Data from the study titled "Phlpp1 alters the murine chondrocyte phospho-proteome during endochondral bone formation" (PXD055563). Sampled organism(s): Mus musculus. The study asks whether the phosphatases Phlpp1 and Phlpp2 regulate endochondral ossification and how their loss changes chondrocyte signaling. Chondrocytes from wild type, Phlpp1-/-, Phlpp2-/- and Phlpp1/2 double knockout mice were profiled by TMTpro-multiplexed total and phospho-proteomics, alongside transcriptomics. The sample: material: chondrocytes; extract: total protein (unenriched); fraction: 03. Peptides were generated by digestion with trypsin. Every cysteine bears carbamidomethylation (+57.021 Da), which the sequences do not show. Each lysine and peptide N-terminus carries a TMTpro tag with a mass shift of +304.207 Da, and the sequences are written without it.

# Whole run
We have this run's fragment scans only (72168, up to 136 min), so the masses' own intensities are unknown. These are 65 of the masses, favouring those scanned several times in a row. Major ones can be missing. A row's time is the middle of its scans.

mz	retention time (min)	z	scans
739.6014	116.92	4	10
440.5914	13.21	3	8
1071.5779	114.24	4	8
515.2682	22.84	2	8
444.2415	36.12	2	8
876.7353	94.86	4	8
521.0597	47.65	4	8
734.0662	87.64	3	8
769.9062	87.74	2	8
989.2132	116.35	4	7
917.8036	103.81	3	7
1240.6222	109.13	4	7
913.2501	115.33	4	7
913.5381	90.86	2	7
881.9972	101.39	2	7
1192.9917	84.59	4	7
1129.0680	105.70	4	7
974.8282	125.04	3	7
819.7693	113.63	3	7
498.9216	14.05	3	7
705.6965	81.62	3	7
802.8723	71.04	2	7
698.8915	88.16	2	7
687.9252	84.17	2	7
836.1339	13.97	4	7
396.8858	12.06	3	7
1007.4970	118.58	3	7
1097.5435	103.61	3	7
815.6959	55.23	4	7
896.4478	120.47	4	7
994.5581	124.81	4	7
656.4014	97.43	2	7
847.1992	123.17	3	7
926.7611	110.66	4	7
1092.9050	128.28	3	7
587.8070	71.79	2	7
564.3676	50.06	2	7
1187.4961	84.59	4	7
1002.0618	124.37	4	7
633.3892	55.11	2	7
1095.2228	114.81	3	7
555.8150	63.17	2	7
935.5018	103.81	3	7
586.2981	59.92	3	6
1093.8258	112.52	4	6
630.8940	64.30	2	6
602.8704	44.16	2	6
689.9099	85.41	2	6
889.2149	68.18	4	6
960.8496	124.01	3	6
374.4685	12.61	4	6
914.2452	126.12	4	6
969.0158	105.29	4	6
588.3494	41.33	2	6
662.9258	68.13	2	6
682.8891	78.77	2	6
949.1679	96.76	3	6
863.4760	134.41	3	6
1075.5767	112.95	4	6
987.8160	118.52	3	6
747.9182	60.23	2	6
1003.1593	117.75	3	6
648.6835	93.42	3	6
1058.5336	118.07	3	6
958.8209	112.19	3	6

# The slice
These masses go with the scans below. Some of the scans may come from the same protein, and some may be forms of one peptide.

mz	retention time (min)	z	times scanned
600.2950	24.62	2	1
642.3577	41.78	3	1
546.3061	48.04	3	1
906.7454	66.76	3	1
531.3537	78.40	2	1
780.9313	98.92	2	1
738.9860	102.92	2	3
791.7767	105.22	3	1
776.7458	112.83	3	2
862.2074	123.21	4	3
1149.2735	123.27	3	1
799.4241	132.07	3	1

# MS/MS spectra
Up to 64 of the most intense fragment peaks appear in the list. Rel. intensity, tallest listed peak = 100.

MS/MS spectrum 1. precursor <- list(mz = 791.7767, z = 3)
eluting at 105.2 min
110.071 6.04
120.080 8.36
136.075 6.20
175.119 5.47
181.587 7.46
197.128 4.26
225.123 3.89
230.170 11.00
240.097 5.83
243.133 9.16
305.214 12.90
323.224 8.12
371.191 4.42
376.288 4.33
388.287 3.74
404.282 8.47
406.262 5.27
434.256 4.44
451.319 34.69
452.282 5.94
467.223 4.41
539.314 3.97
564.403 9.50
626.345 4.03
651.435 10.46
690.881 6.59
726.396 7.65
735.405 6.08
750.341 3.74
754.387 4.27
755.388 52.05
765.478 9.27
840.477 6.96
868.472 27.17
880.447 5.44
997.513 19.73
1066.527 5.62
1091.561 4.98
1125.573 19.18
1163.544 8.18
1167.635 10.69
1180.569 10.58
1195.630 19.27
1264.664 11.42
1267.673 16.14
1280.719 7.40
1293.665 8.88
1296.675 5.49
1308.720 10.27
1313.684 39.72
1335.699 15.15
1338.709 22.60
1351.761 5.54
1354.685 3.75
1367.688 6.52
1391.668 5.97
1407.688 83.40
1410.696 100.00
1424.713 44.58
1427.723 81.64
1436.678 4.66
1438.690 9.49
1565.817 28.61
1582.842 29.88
Fragment assignments:
  451.32 y(1)
  564.40 y(2)
  651.44 y(3)
  765.48 y(4)
  452.28 b(1)
  539.31 b(2)
  626.35 b(3)
  755.39 b(4)
  868.47 b(5)
  997.51 b(6)
  1125.57 b(7)
  1367.69 b(9)
  840.48 a(5)
  371.19 internal LEQ
  120.08 imm. F
  305.21 tag ion
Ranking:
#1 FSSELEQIELQNSIK | 99%
From: Translation machinery-associated protein 16 (Tma16, Q9CR02)

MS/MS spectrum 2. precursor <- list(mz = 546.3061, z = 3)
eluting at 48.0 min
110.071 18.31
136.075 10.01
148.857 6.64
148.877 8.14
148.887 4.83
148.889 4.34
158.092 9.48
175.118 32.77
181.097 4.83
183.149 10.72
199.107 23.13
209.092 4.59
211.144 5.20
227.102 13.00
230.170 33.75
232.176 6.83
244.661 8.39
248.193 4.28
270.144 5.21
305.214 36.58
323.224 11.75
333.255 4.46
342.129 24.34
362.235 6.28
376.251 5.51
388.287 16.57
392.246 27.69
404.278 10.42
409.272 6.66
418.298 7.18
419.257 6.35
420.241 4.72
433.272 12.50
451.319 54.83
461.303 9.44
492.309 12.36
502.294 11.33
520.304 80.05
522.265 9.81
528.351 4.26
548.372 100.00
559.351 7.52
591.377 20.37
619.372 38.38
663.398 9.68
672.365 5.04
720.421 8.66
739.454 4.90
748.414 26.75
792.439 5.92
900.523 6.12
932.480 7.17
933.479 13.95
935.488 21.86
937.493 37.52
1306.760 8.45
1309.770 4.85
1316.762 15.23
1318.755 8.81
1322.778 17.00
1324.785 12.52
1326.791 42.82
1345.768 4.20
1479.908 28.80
Fragment assignments:
  451.32 y(1)
  548.37 y(2)
  663.40 y(3)
  792.44 y(4)
  392.25 b(1)
  520.30 b(2)
  619.37 b(3)
  748.41 b(4)
  502.29 b(2)-H2O
  492.31 a(2)
  591.38 a(3)
  720.42 a(4)
  342.13 internal PED
  305.21 tag ion
Ranking:
#1 SQVEPEDPK | 99%
From: Opioid growth factor receptor (Ogfr, Q99PG2)

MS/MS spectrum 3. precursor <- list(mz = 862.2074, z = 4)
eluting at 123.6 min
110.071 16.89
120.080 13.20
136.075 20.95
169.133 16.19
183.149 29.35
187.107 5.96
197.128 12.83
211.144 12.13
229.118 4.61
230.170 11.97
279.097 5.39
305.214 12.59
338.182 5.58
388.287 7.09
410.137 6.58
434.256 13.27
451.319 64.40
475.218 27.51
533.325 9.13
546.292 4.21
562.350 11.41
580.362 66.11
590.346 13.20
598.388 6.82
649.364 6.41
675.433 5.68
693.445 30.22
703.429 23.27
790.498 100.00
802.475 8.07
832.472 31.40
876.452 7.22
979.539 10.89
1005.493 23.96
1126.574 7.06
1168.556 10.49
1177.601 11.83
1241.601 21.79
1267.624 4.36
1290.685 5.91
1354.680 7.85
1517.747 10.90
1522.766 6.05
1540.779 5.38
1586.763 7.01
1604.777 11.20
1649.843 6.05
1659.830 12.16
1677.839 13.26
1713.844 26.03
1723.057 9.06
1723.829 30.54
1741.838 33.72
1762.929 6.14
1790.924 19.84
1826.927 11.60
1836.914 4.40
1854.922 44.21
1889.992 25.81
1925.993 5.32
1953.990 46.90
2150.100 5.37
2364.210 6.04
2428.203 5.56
Fragment assignments:
  451.32 y(1)
  580.36 y(2)
  693.45 y(3)
  790.50 y(4)
  434.26 b(1)
  533.33 b(2)
  590.35 b(3)
  703.43 b(4)
  832.47 b(5)
  979.54 b(6)
  1126.57 b(7)
  1241.60 b(8)
  1354.68 b(9)
  1517.75 b(10)
  1604.78 b(11)
  1741.84 b(12)
  1854.92 b(13)
  1953.99 b(14)
  2150.10 b(16)
  2428.20 b(18)
  675.43 y(3)-H2O
  1177.60 b(8)-CH4SO
  1290.69 b(9)-CH4SO
  1540.78 b(11)-CH4SO
  1586.76 b(11)-H2O
  1677.84 b(12)-CH4SO
  1723.83 b(12)-H2O
  1790.92 b(13)-CH4SO
  1836.91 b(13)-H2O
  1889.99 b(14)-CH4SO
  2364.21 b(18)-CH4SO
  562.35 a(3)
  1713.84 a(12)
  1826.93 a(13)
  1925.99 a(14)
  169.13 internal VP-CO
  183.15 internal PL-CO
  197.13 internal VP
  211.14 internal PL
  229.12 internal DL
  279.10 internal YD
  338.18 internal SHL
  410.14 internal FM(+15.99)D
  475.22 internal PVYD
  110.07 imm. H
  120.08 imm. F
  136.08 imm. Y
  305.21 tag ion
Ranking:
#1 EVGIEFM(+15.99)DLYSHLVPVYDVEPLEK | 99%
From: Pre-mRNA-processing-splicing factor 8 (Prpf8, Q99PV0)

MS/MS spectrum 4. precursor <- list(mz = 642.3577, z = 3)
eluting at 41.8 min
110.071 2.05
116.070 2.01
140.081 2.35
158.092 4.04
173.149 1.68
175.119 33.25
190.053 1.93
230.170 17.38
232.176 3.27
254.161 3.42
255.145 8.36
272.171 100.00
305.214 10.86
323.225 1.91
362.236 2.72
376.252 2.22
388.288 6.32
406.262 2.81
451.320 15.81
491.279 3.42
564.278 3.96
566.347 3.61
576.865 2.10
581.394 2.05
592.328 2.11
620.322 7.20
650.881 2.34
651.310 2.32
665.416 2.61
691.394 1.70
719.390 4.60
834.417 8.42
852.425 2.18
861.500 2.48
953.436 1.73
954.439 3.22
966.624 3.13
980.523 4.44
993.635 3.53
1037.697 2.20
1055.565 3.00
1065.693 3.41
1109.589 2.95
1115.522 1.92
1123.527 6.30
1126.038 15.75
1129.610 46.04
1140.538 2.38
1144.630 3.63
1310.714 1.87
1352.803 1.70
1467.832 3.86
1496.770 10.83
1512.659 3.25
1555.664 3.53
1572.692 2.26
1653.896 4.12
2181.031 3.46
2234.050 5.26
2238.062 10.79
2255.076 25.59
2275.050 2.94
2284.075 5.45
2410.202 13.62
Fragment assignments:
  175.12 y(1)
  272.17 y(2)
  966.62 b(4)
  1065.69 b(5)
  576.87 b(6)(2+)
  1352.80 b(8)
  1467.83 b(9)
  1653.90 b(11)
  158.09 y(1)-NH3
  254.16 y(2)-H2O
  255.15 y(2)-NH3
  1037.70 a(5)
  305.21 tag ion
Ranking:
#1 KATGVSAEDADPR | 98%
From: Oxidation resistance protein 1 (Oxr1, Q4KMM3)

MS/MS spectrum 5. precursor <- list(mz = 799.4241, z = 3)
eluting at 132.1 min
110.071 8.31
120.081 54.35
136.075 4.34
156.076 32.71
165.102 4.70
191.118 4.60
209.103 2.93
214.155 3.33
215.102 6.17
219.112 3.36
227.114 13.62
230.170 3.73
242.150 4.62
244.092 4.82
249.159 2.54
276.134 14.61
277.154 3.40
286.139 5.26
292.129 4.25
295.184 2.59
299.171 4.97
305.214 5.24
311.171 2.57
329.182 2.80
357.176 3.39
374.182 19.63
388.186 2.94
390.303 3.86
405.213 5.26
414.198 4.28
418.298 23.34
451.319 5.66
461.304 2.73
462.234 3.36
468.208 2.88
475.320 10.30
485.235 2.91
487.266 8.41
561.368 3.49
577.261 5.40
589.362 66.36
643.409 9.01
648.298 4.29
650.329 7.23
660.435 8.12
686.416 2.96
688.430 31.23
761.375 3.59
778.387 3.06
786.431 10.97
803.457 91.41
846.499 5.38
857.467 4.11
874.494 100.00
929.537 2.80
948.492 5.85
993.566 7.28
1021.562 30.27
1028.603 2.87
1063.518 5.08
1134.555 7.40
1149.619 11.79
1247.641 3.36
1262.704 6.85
Fragment assignments:
  156.08 y(1)
  227.11 y(2)
  374.18 y(3)
  487.27 y(4)
  650.33 y(5)
  778.39 y(6)
  948.49 y(8)
  1063.52 y(9)
  1134.56 y(10)
  1247.64 y(11)
  418.30 b(1)
  475.32 b(2)
  589.36 b(3)
  688.43 b(4)
  803.46 b(5)
  874.49 b(6)
  1021.56 b(7)
  1149.62 b(8)
  1262.70 b(9)
  209.10 y(2)-H2O
  786.43 b(5)-NH3
  857.47 b(6)-NH3
  390.30 a(1)
  561.37 a(3)
  660.44 a(4)
  846.50 a(6)
  993.57 a(7)
  191.12 internal AF-CO
  214.16 internal QL-CO
  215.10 internal VD
  219.11 internal AF
  242.15 internal QL
  244.09 internal ADG
  249.16 internal YI-CO
  276.13 internal FQ
  277.15 internal YI
  286.14 internal VDA
  292.13 internal QY
  299.17 internal GLQ
  357.18 internal LADG
  405.21 internal LQY
  414.20 internal DGLQ
  462.23 internal GLQY
  110.07 imm. H
  120.08 imm. F
  136.08 imm. Y
  305.21 tag ion
Ranking:
#1 LGNVDAFQLADGLQYIFAH | 99%
From: Pre-mRNA-processing-splicing factor 8 (Prpf8, Q99PV0)

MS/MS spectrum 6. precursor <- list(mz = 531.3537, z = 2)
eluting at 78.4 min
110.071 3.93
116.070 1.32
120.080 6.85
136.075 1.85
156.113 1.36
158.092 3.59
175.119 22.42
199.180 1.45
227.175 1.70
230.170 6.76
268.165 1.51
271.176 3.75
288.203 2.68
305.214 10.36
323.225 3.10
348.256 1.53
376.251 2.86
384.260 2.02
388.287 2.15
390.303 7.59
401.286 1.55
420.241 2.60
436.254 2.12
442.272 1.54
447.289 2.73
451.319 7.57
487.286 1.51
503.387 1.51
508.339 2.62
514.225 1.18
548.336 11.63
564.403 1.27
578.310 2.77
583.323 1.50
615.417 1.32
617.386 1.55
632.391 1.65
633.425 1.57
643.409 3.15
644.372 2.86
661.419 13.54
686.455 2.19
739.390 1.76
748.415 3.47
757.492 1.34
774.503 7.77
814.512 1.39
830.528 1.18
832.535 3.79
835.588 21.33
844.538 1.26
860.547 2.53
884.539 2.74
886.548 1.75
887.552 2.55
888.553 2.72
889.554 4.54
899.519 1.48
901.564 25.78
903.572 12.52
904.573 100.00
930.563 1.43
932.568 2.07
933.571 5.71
Fragment assignments:
  175.12 y(1)
  288.20 y(2)
  401.29 y(3)
  615.42 y(5)
  686.46 y(6)
  376.25 b(1)
  447.29 b(2)
  548.34 b(3)
  661.42 b(4)
  774.50 b(5)
  158.09 y(1)-NH3
  271.18 y(2)-NH3
  384.26 y(3)-NH3
  643.41 b(4)-H2O
  348.26 a(1)
  633.43 a(4)
  305.21 tag ion
Ranking:
#1 AATIILR | 85%
#2 AALTIIR | 10%
More than one peptide fits the precursor and some of the fragments.
From: Rap guanine nucleotide exchange factor 3 (Rapgef3, Q8VCC8)

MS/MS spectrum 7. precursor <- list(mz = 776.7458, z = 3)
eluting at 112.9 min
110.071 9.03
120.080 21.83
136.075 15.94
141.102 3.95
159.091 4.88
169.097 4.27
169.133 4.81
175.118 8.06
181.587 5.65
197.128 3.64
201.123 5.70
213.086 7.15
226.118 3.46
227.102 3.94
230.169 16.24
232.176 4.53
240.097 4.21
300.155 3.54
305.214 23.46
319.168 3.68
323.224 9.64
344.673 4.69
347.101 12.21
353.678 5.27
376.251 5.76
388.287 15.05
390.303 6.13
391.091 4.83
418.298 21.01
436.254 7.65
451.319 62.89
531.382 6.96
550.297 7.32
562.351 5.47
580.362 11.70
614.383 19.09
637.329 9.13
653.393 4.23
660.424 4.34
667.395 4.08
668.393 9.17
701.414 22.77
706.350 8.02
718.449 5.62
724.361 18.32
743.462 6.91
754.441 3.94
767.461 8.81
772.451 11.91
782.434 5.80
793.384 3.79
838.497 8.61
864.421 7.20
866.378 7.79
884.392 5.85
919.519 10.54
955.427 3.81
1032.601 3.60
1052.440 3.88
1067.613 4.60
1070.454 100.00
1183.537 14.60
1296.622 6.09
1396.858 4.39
Fragment assignments:
  451.32 y(1)
  614.38 y(2)
  701.41 y(3)
  772.45 y(4)
  919.52 y(5)
  1032.60 y(6)
  436.25 b(1)
  550.30 b(2)
  637.33 b(3)
  724.36 b(4)
  884.39 b(5)
  955.43 b(6)
  1070.45 b(7)
  1183.54 b(8)
  1296.62 b(9)
  754.44 y(4)-H2O
  706.35 b(4)-H2O
  866.38 b(5)-H2O
  1052.44 b(7)-H2O
  300.16 internal ADI
  347.10 internal CAD
  120.08 imm. F
  136.08 imm. Y
  305.21 tag ion
Ranking:
#1 MNSSCADILLFASYK | 99%
From: Pre-mRNA-processing-splicing factor 8 (Prpf8, Q99PV0)

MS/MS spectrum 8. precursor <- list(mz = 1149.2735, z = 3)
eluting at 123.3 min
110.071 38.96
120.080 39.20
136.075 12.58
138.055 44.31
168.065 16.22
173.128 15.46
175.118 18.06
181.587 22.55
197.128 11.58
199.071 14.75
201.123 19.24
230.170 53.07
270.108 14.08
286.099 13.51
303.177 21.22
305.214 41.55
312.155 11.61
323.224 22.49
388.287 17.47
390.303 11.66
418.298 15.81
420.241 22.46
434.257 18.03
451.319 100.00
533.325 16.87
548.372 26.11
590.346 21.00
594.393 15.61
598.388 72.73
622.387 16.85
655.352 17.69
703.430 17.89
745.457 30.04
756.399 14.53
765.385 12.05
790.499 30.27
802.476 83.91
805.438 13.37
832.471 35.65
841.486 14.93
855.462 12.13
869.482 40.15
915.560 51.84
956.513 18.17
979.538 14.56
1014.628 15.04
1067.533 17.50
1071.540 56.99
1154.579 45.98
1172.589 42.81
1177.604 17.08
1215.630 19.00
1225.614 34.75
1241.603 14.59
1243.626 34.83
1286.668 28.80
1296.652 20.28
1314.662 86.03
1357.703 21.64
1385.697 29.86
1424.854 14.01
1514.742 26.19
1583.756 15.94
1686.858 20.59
Same neutral mass as scan 3, in a different charge state and at about the same time. Shared peaks include scan 3's b(2), b(3), b(4), b(5), b(6), b(8), y(1) and y(4).
Fragment assignments:
  451.32 y(1)
  790.50 y(4)
  434.26 b(1)
  533.33 b(2)
  590.35 b(3)
  703.43 b(4)
  832.47 b(5)
  979.54 b(6)
  1241.60 b(8)
  956.51 y(14)-NH3(2+)
  1177.60 b(8)-CH4SO
  110.07 imm. H
  120.08 imm. F
  136.08 imm. Y
  305.21 tag ion
Ranking:
#1 EVGIEFM(+15.99)DLYSHLVPVYDVEPLEK | 90%
From: Pre-mRNA-processing-splicing factor 8 (Prpf8, Q99PV0)

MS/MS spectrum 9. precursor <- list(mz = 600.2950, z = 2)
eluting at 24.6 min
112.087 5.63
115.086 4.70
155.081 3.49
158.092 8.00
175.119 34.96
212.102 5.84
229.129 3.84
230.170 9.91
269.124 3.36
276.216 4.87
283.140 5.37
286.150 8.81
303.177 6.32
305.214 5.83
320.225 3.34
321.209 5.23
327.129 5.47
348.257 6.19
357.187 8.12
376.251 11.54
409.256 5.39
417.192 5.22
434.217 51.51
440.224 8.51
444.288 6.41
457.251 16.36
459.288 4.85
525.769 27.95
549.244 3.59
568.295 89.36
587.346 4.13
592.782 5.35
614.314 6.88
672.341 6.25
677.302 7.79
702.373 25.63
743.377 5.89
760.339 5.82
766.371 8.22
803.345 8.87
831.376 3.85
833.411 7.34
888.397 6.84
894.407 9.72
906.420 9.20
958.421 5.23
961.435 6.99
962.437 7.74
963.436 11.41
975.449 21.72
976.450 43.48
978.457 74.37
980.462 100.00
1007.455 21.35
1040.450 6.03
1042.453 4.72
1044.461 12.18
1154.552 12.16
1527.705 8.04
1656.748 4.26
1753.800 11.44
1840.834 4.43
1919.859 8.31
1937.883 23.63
Fragment assignments:
  175.12 y(1)
  303.18 y(2)
  434.22 y(3)
  549.24 y(4)
  677.30 y(5)
  376.25 b(1)
  766.37 b(4)
  158.09 y(1)-NH3
  286.15 y(2)-NH3
  417.19 y(3)-NH3
  760.34 y(6)-CH4SO
  459.29 b(2)-CH4SO
  587.35 b(3)-CH4SO
  702.37 b(4)-CH4SO
  833.41 b(5)-CH4SO
  1007.46 b(6)-H2O
  348.26 a(1)
  568.30 parent-CH4SO(2+)
  112.09 imm. R-NH3
  305.21 tag ion
Ranking:
#1 AM(+15.99)QDMQR | 99%
From: Opioid growth factor receptor (Ogfr, Q99PG2)
Apparently also in the isolation window: RPSPEGCRPGQEASQPGGAR, charge 4, m/z 600.30; its peaks: y(5) 457.25, y(7) 672.34, y(8) 743.38, y(12) 1154.55, y(15) 1527.71, y(16) 1656.75, y(17) 1753.80, y(18) 1840.83, y(19) 1937.88

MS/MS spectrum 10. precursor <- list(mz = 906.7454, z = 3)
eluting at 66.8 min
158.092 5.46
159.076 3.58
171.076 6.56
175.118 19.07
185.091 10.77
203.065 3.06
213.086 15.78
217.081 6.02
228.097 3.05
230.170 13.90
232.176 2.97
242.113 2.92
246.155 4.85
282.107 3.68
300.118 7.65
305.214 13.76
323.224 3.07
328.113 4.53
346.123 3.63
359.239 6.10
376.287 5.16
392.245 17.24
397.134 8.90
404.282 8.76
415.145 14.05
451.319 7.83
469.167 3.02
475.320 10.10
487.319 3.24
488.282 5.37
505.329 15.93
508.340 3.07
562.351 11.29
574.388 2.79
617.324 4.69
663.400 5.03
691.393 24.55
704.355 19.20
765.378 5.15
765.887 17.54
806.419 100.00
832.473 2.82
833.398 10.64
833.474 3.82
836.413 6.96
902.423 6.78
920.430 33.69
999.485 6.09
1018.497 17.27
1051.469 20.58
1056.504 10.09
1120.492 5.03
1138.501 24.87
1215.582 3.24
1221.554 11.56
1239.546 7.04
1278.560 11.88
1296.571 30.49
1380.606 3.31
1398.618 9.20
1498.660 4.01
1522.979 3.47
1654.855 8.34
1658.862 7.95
Fragment assignments:
  175.12 y(1)
  246.16 y(2)
  359.24 y(3)
  488.28 y(4)
  617.32 y(5)
  704.36 y(6)
  833.40 y(7)
  920.43 y(8)
  1051.47 y(9)
  1138.50 y(10)
  1239.55 y(11)
  1296.57 y(12)
  1498.66 y(14)
  392.25 b(1)
  505.33 b(2)
  562.35 b(3)
  691.39 b(4)
  806.42 b(5)
  1018.50 b(7)
  158.09 y(1)-NH3
  902.42 y(8)-H2O
  1120.49 y(10)-H2O
  1278.56 y(12)-H2O
  487.32 b(2)-H2O
  663.40 a(4)
  159.08 internal TG
  185.09 internal DP-CO
  203.07 internal DS
  213.09 internal DP
  217.08 internal DT
  282.11 internal PDS-H2O
  300.12 internal PDS
  328.11 internal DPD
  346.12 internal ESE
  415.15 internal DPDS
  305.21 tag ion
Ranking:
#1 SLGEDPDSDTTGTSMSESEELAR | 99%
From: Opioid growth factor receptor (Ogfr, Q99PG2)

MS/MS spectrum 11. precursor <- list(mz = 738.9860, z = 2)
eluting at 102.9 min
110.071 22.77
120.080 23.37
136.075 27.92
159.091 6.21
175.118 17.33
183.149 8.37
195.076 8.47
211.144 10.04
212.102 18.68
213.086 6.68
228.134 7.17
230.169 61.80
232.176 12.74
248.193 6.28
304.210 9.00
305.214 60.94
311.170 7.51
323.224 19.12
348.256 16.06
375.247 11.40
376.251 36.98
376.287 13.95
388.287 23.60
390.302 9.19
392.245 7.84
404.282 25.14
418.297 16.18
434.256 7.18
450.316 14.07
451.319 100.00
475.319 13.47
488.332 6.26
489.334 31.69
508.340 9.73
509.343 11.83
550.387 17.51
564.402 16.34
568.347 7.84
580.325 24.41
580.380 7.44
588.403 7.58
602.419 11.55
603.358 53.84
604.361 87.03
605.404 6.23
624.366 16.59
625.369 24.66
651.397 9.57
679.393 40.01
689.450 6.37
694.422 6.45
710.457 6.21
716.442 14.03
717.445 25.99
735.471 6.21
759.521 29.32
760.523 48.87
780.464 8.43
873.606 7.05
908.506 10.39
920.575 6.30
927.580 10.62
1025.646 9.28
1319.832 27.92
Fragment assignments:
  451.32 y(1)
  550.39 y(2)
  760.52 y(4)
  873.61 y(5)
  376.25 b(1)
  489.33 b(2)
  604.36 b(3)
  717.45 b(4)
  927.58 b(6)
  348.26 a(1)
  689.45 a(4)
  305.21 tag ion
Ranking:
#1 ALDIPLVK | 99%
From: Pre-mRNA-processing-splicing factor 8 (Prpf8, Q99PV0)

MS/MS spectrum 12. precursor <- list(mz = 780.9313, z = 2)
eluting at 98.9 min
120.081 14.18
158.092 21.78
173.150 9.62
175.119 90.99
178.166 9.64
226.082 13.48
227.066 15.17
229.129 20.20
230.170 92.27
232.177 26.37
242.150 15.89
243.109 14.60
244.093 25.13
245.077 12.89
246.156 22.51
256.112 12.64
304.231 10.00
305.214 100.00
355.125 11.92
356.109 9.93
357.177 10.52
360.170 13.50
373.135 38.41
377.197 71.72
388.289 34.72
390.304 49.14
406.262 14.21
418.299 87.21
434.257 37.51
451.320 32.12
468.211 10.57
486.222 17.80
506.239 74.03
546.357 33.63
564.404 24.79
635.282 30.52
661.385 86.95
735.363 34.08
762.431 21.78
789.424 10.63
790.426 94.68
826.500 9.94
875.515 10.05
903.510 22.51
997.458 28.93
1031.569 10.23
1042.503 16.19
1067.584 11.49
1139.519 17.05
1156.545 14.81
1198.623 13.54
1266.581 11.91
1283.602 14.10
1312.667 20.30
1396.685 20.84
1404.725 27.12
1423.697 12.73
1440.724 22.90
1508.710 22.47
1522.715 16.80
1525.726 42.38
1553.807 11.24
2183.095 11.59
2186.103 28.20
Fragment assignments:
  451.32 y(1)
  564.40 y(2)
  826.50 y(4)
  434.26 b(1)
  735.36 b(3)
  997.46 b(5)
  406.26 a(1)
  120.08 imm. F
  305.21 tag ion
Ranking:
#1 EWDFDLK | 90%
From: Translation machinery-associated protein 16 (Tma16, Q9CR02)
Apparently also in the isolation window: LQDEIQNMKEEMAR, charge 3, m/z 781.75; its peaks: y(1) 175.12, y(2) 246.16, y(3) 377.20, y(4) 506.24, b(2) 546.36, y(5) 635.28, b(3) 661.39, b(4) 790.43, b(5) 903.51, b(6) 1031.57, y(6) 1067.58, y(7) 1198.62, y(8) 1312.67, y(9) 1440.72, y(10) 1553.81

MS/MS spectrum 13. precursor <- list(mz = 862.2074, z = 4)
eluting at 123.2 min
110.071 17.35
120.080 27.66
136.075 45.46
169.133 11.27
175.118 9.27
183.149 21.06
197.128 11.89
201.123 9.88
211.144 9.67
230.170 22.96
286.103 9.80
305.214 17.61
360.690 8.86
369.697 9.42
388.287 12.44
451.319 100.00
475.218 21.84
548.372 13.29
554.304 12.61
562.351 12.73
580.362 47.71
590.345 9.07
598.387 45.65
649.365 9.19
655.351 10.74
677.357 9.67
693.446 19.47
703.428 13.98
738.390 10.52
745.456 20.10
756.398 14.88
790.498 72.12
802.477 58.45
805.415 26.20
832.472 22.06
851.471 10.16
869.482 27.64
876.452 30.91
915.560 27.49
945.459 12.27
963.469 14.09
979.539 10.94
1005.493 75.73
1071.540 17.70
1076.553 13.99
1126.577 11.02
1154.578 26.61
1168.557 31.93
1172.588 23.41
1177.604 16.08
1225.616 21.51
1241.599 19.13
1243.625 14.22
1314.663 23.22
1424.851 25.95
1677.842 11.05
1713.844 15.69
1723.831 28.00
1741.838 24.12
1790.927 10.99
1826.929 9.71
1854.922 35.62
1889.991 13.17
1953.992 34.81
Same precursor as scan 3 and at about the same time. Recurring here: scan 3's b(8), b(12), b(13), b(14), y(1), y(2), y(3) and y(4).
Fragment assignments:
  451.32 y(1)
  580.36 y(2)
  693.45 y(3)
  790.50 y(4)
  590.35 b(3)
  703.43 b(4)
  832.47 b(5)
  979.54 b(6)
  1126.58 b(7)
  1241.60 b(8)
  1741.84 b(12)
  1854.92 b(13)
  1953.99 b(14)
  1225.62 y(18)-NH3(2+)
  1177.60 b(8)-CH4SO
  1677.84 b(12)-CH4SO
  1723.83 b(12)-H2O
  1790.93 b(13)-CH4SO
  1889.99 b(14)-CH4SO
  562.35 a(3)
  1713.84 a(12)
  1826.93 a(13)
  169.13 internal VP-CO
  183.15 internal PL-CO
  197.13 internal VP
  211.14 internal PL
  475.22 internal PVYD
  110.07 imm. H
  120.08 imm. F
  136.08 imm. Y
  305.21 tag ion
Ranking:
#1 EVGIEFM(+15.99)DLYSHLVPVYDVEPLEK | 99%
From: Pre-mRNA-processing-splicing factor 8 (Prpf8, Q99PV0)

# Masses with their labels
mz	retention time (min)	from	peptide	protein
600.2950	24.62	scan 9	AM(+15.99)QDMQR	Ogfr
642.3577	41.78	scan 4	KATGVSAEDADPR	Oxr1
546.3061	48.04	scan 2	SQVEPEDPK	Ogfr
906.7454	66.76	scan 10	SLGEDPDSDTTGTSMSESEELAR	Ogfr
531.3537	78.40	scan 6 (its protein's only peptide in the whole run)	AATIILR	Rapgef3 (rests on one peptide)
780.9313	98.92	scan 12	EWDFDLK	Tma16
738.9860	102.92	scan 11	ALDIPLVK	Prpf8
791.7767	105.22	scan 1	FSSELEQIELQNSIK	Tma16
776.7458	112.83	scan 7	MNSSCADILLFASYK	Prpf8
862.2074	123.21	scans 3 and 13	EVGIEFM(+15.99)DLYSHLVPVYDVEPLEK	Prpf8
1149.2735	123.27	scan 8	EVGIEFM(+15.99)DLYSHLVPVYDVEPLEK	Prpf8
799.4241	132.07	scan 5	LGNVDAFQLADGLQYIFAH	Prpf8

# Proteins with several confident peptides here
- Scans 1 and 12: 2 peptides of Translation machinery-associated protein 16 (Tma16, Q9CR02). These scans cover residues 85-99 and 145-151 of its 221 residues.
- Scans 2, 9 and 10: 3 peptides of Opioid growth factor receptor (Ogfr, Q99PG2). These scans cover residues 58-64, 554-562 and 601-623 of its 633 residues.
- Scans 3, 5, 7, 8, 11 and 13: 4 peptides of Pre-mRNA-processing-splicing factor 8 (Prpf8, Q99PV0). These scans cover residues 421-428, 566-584, 893-916 and 1622-1636 of its 2335 residues.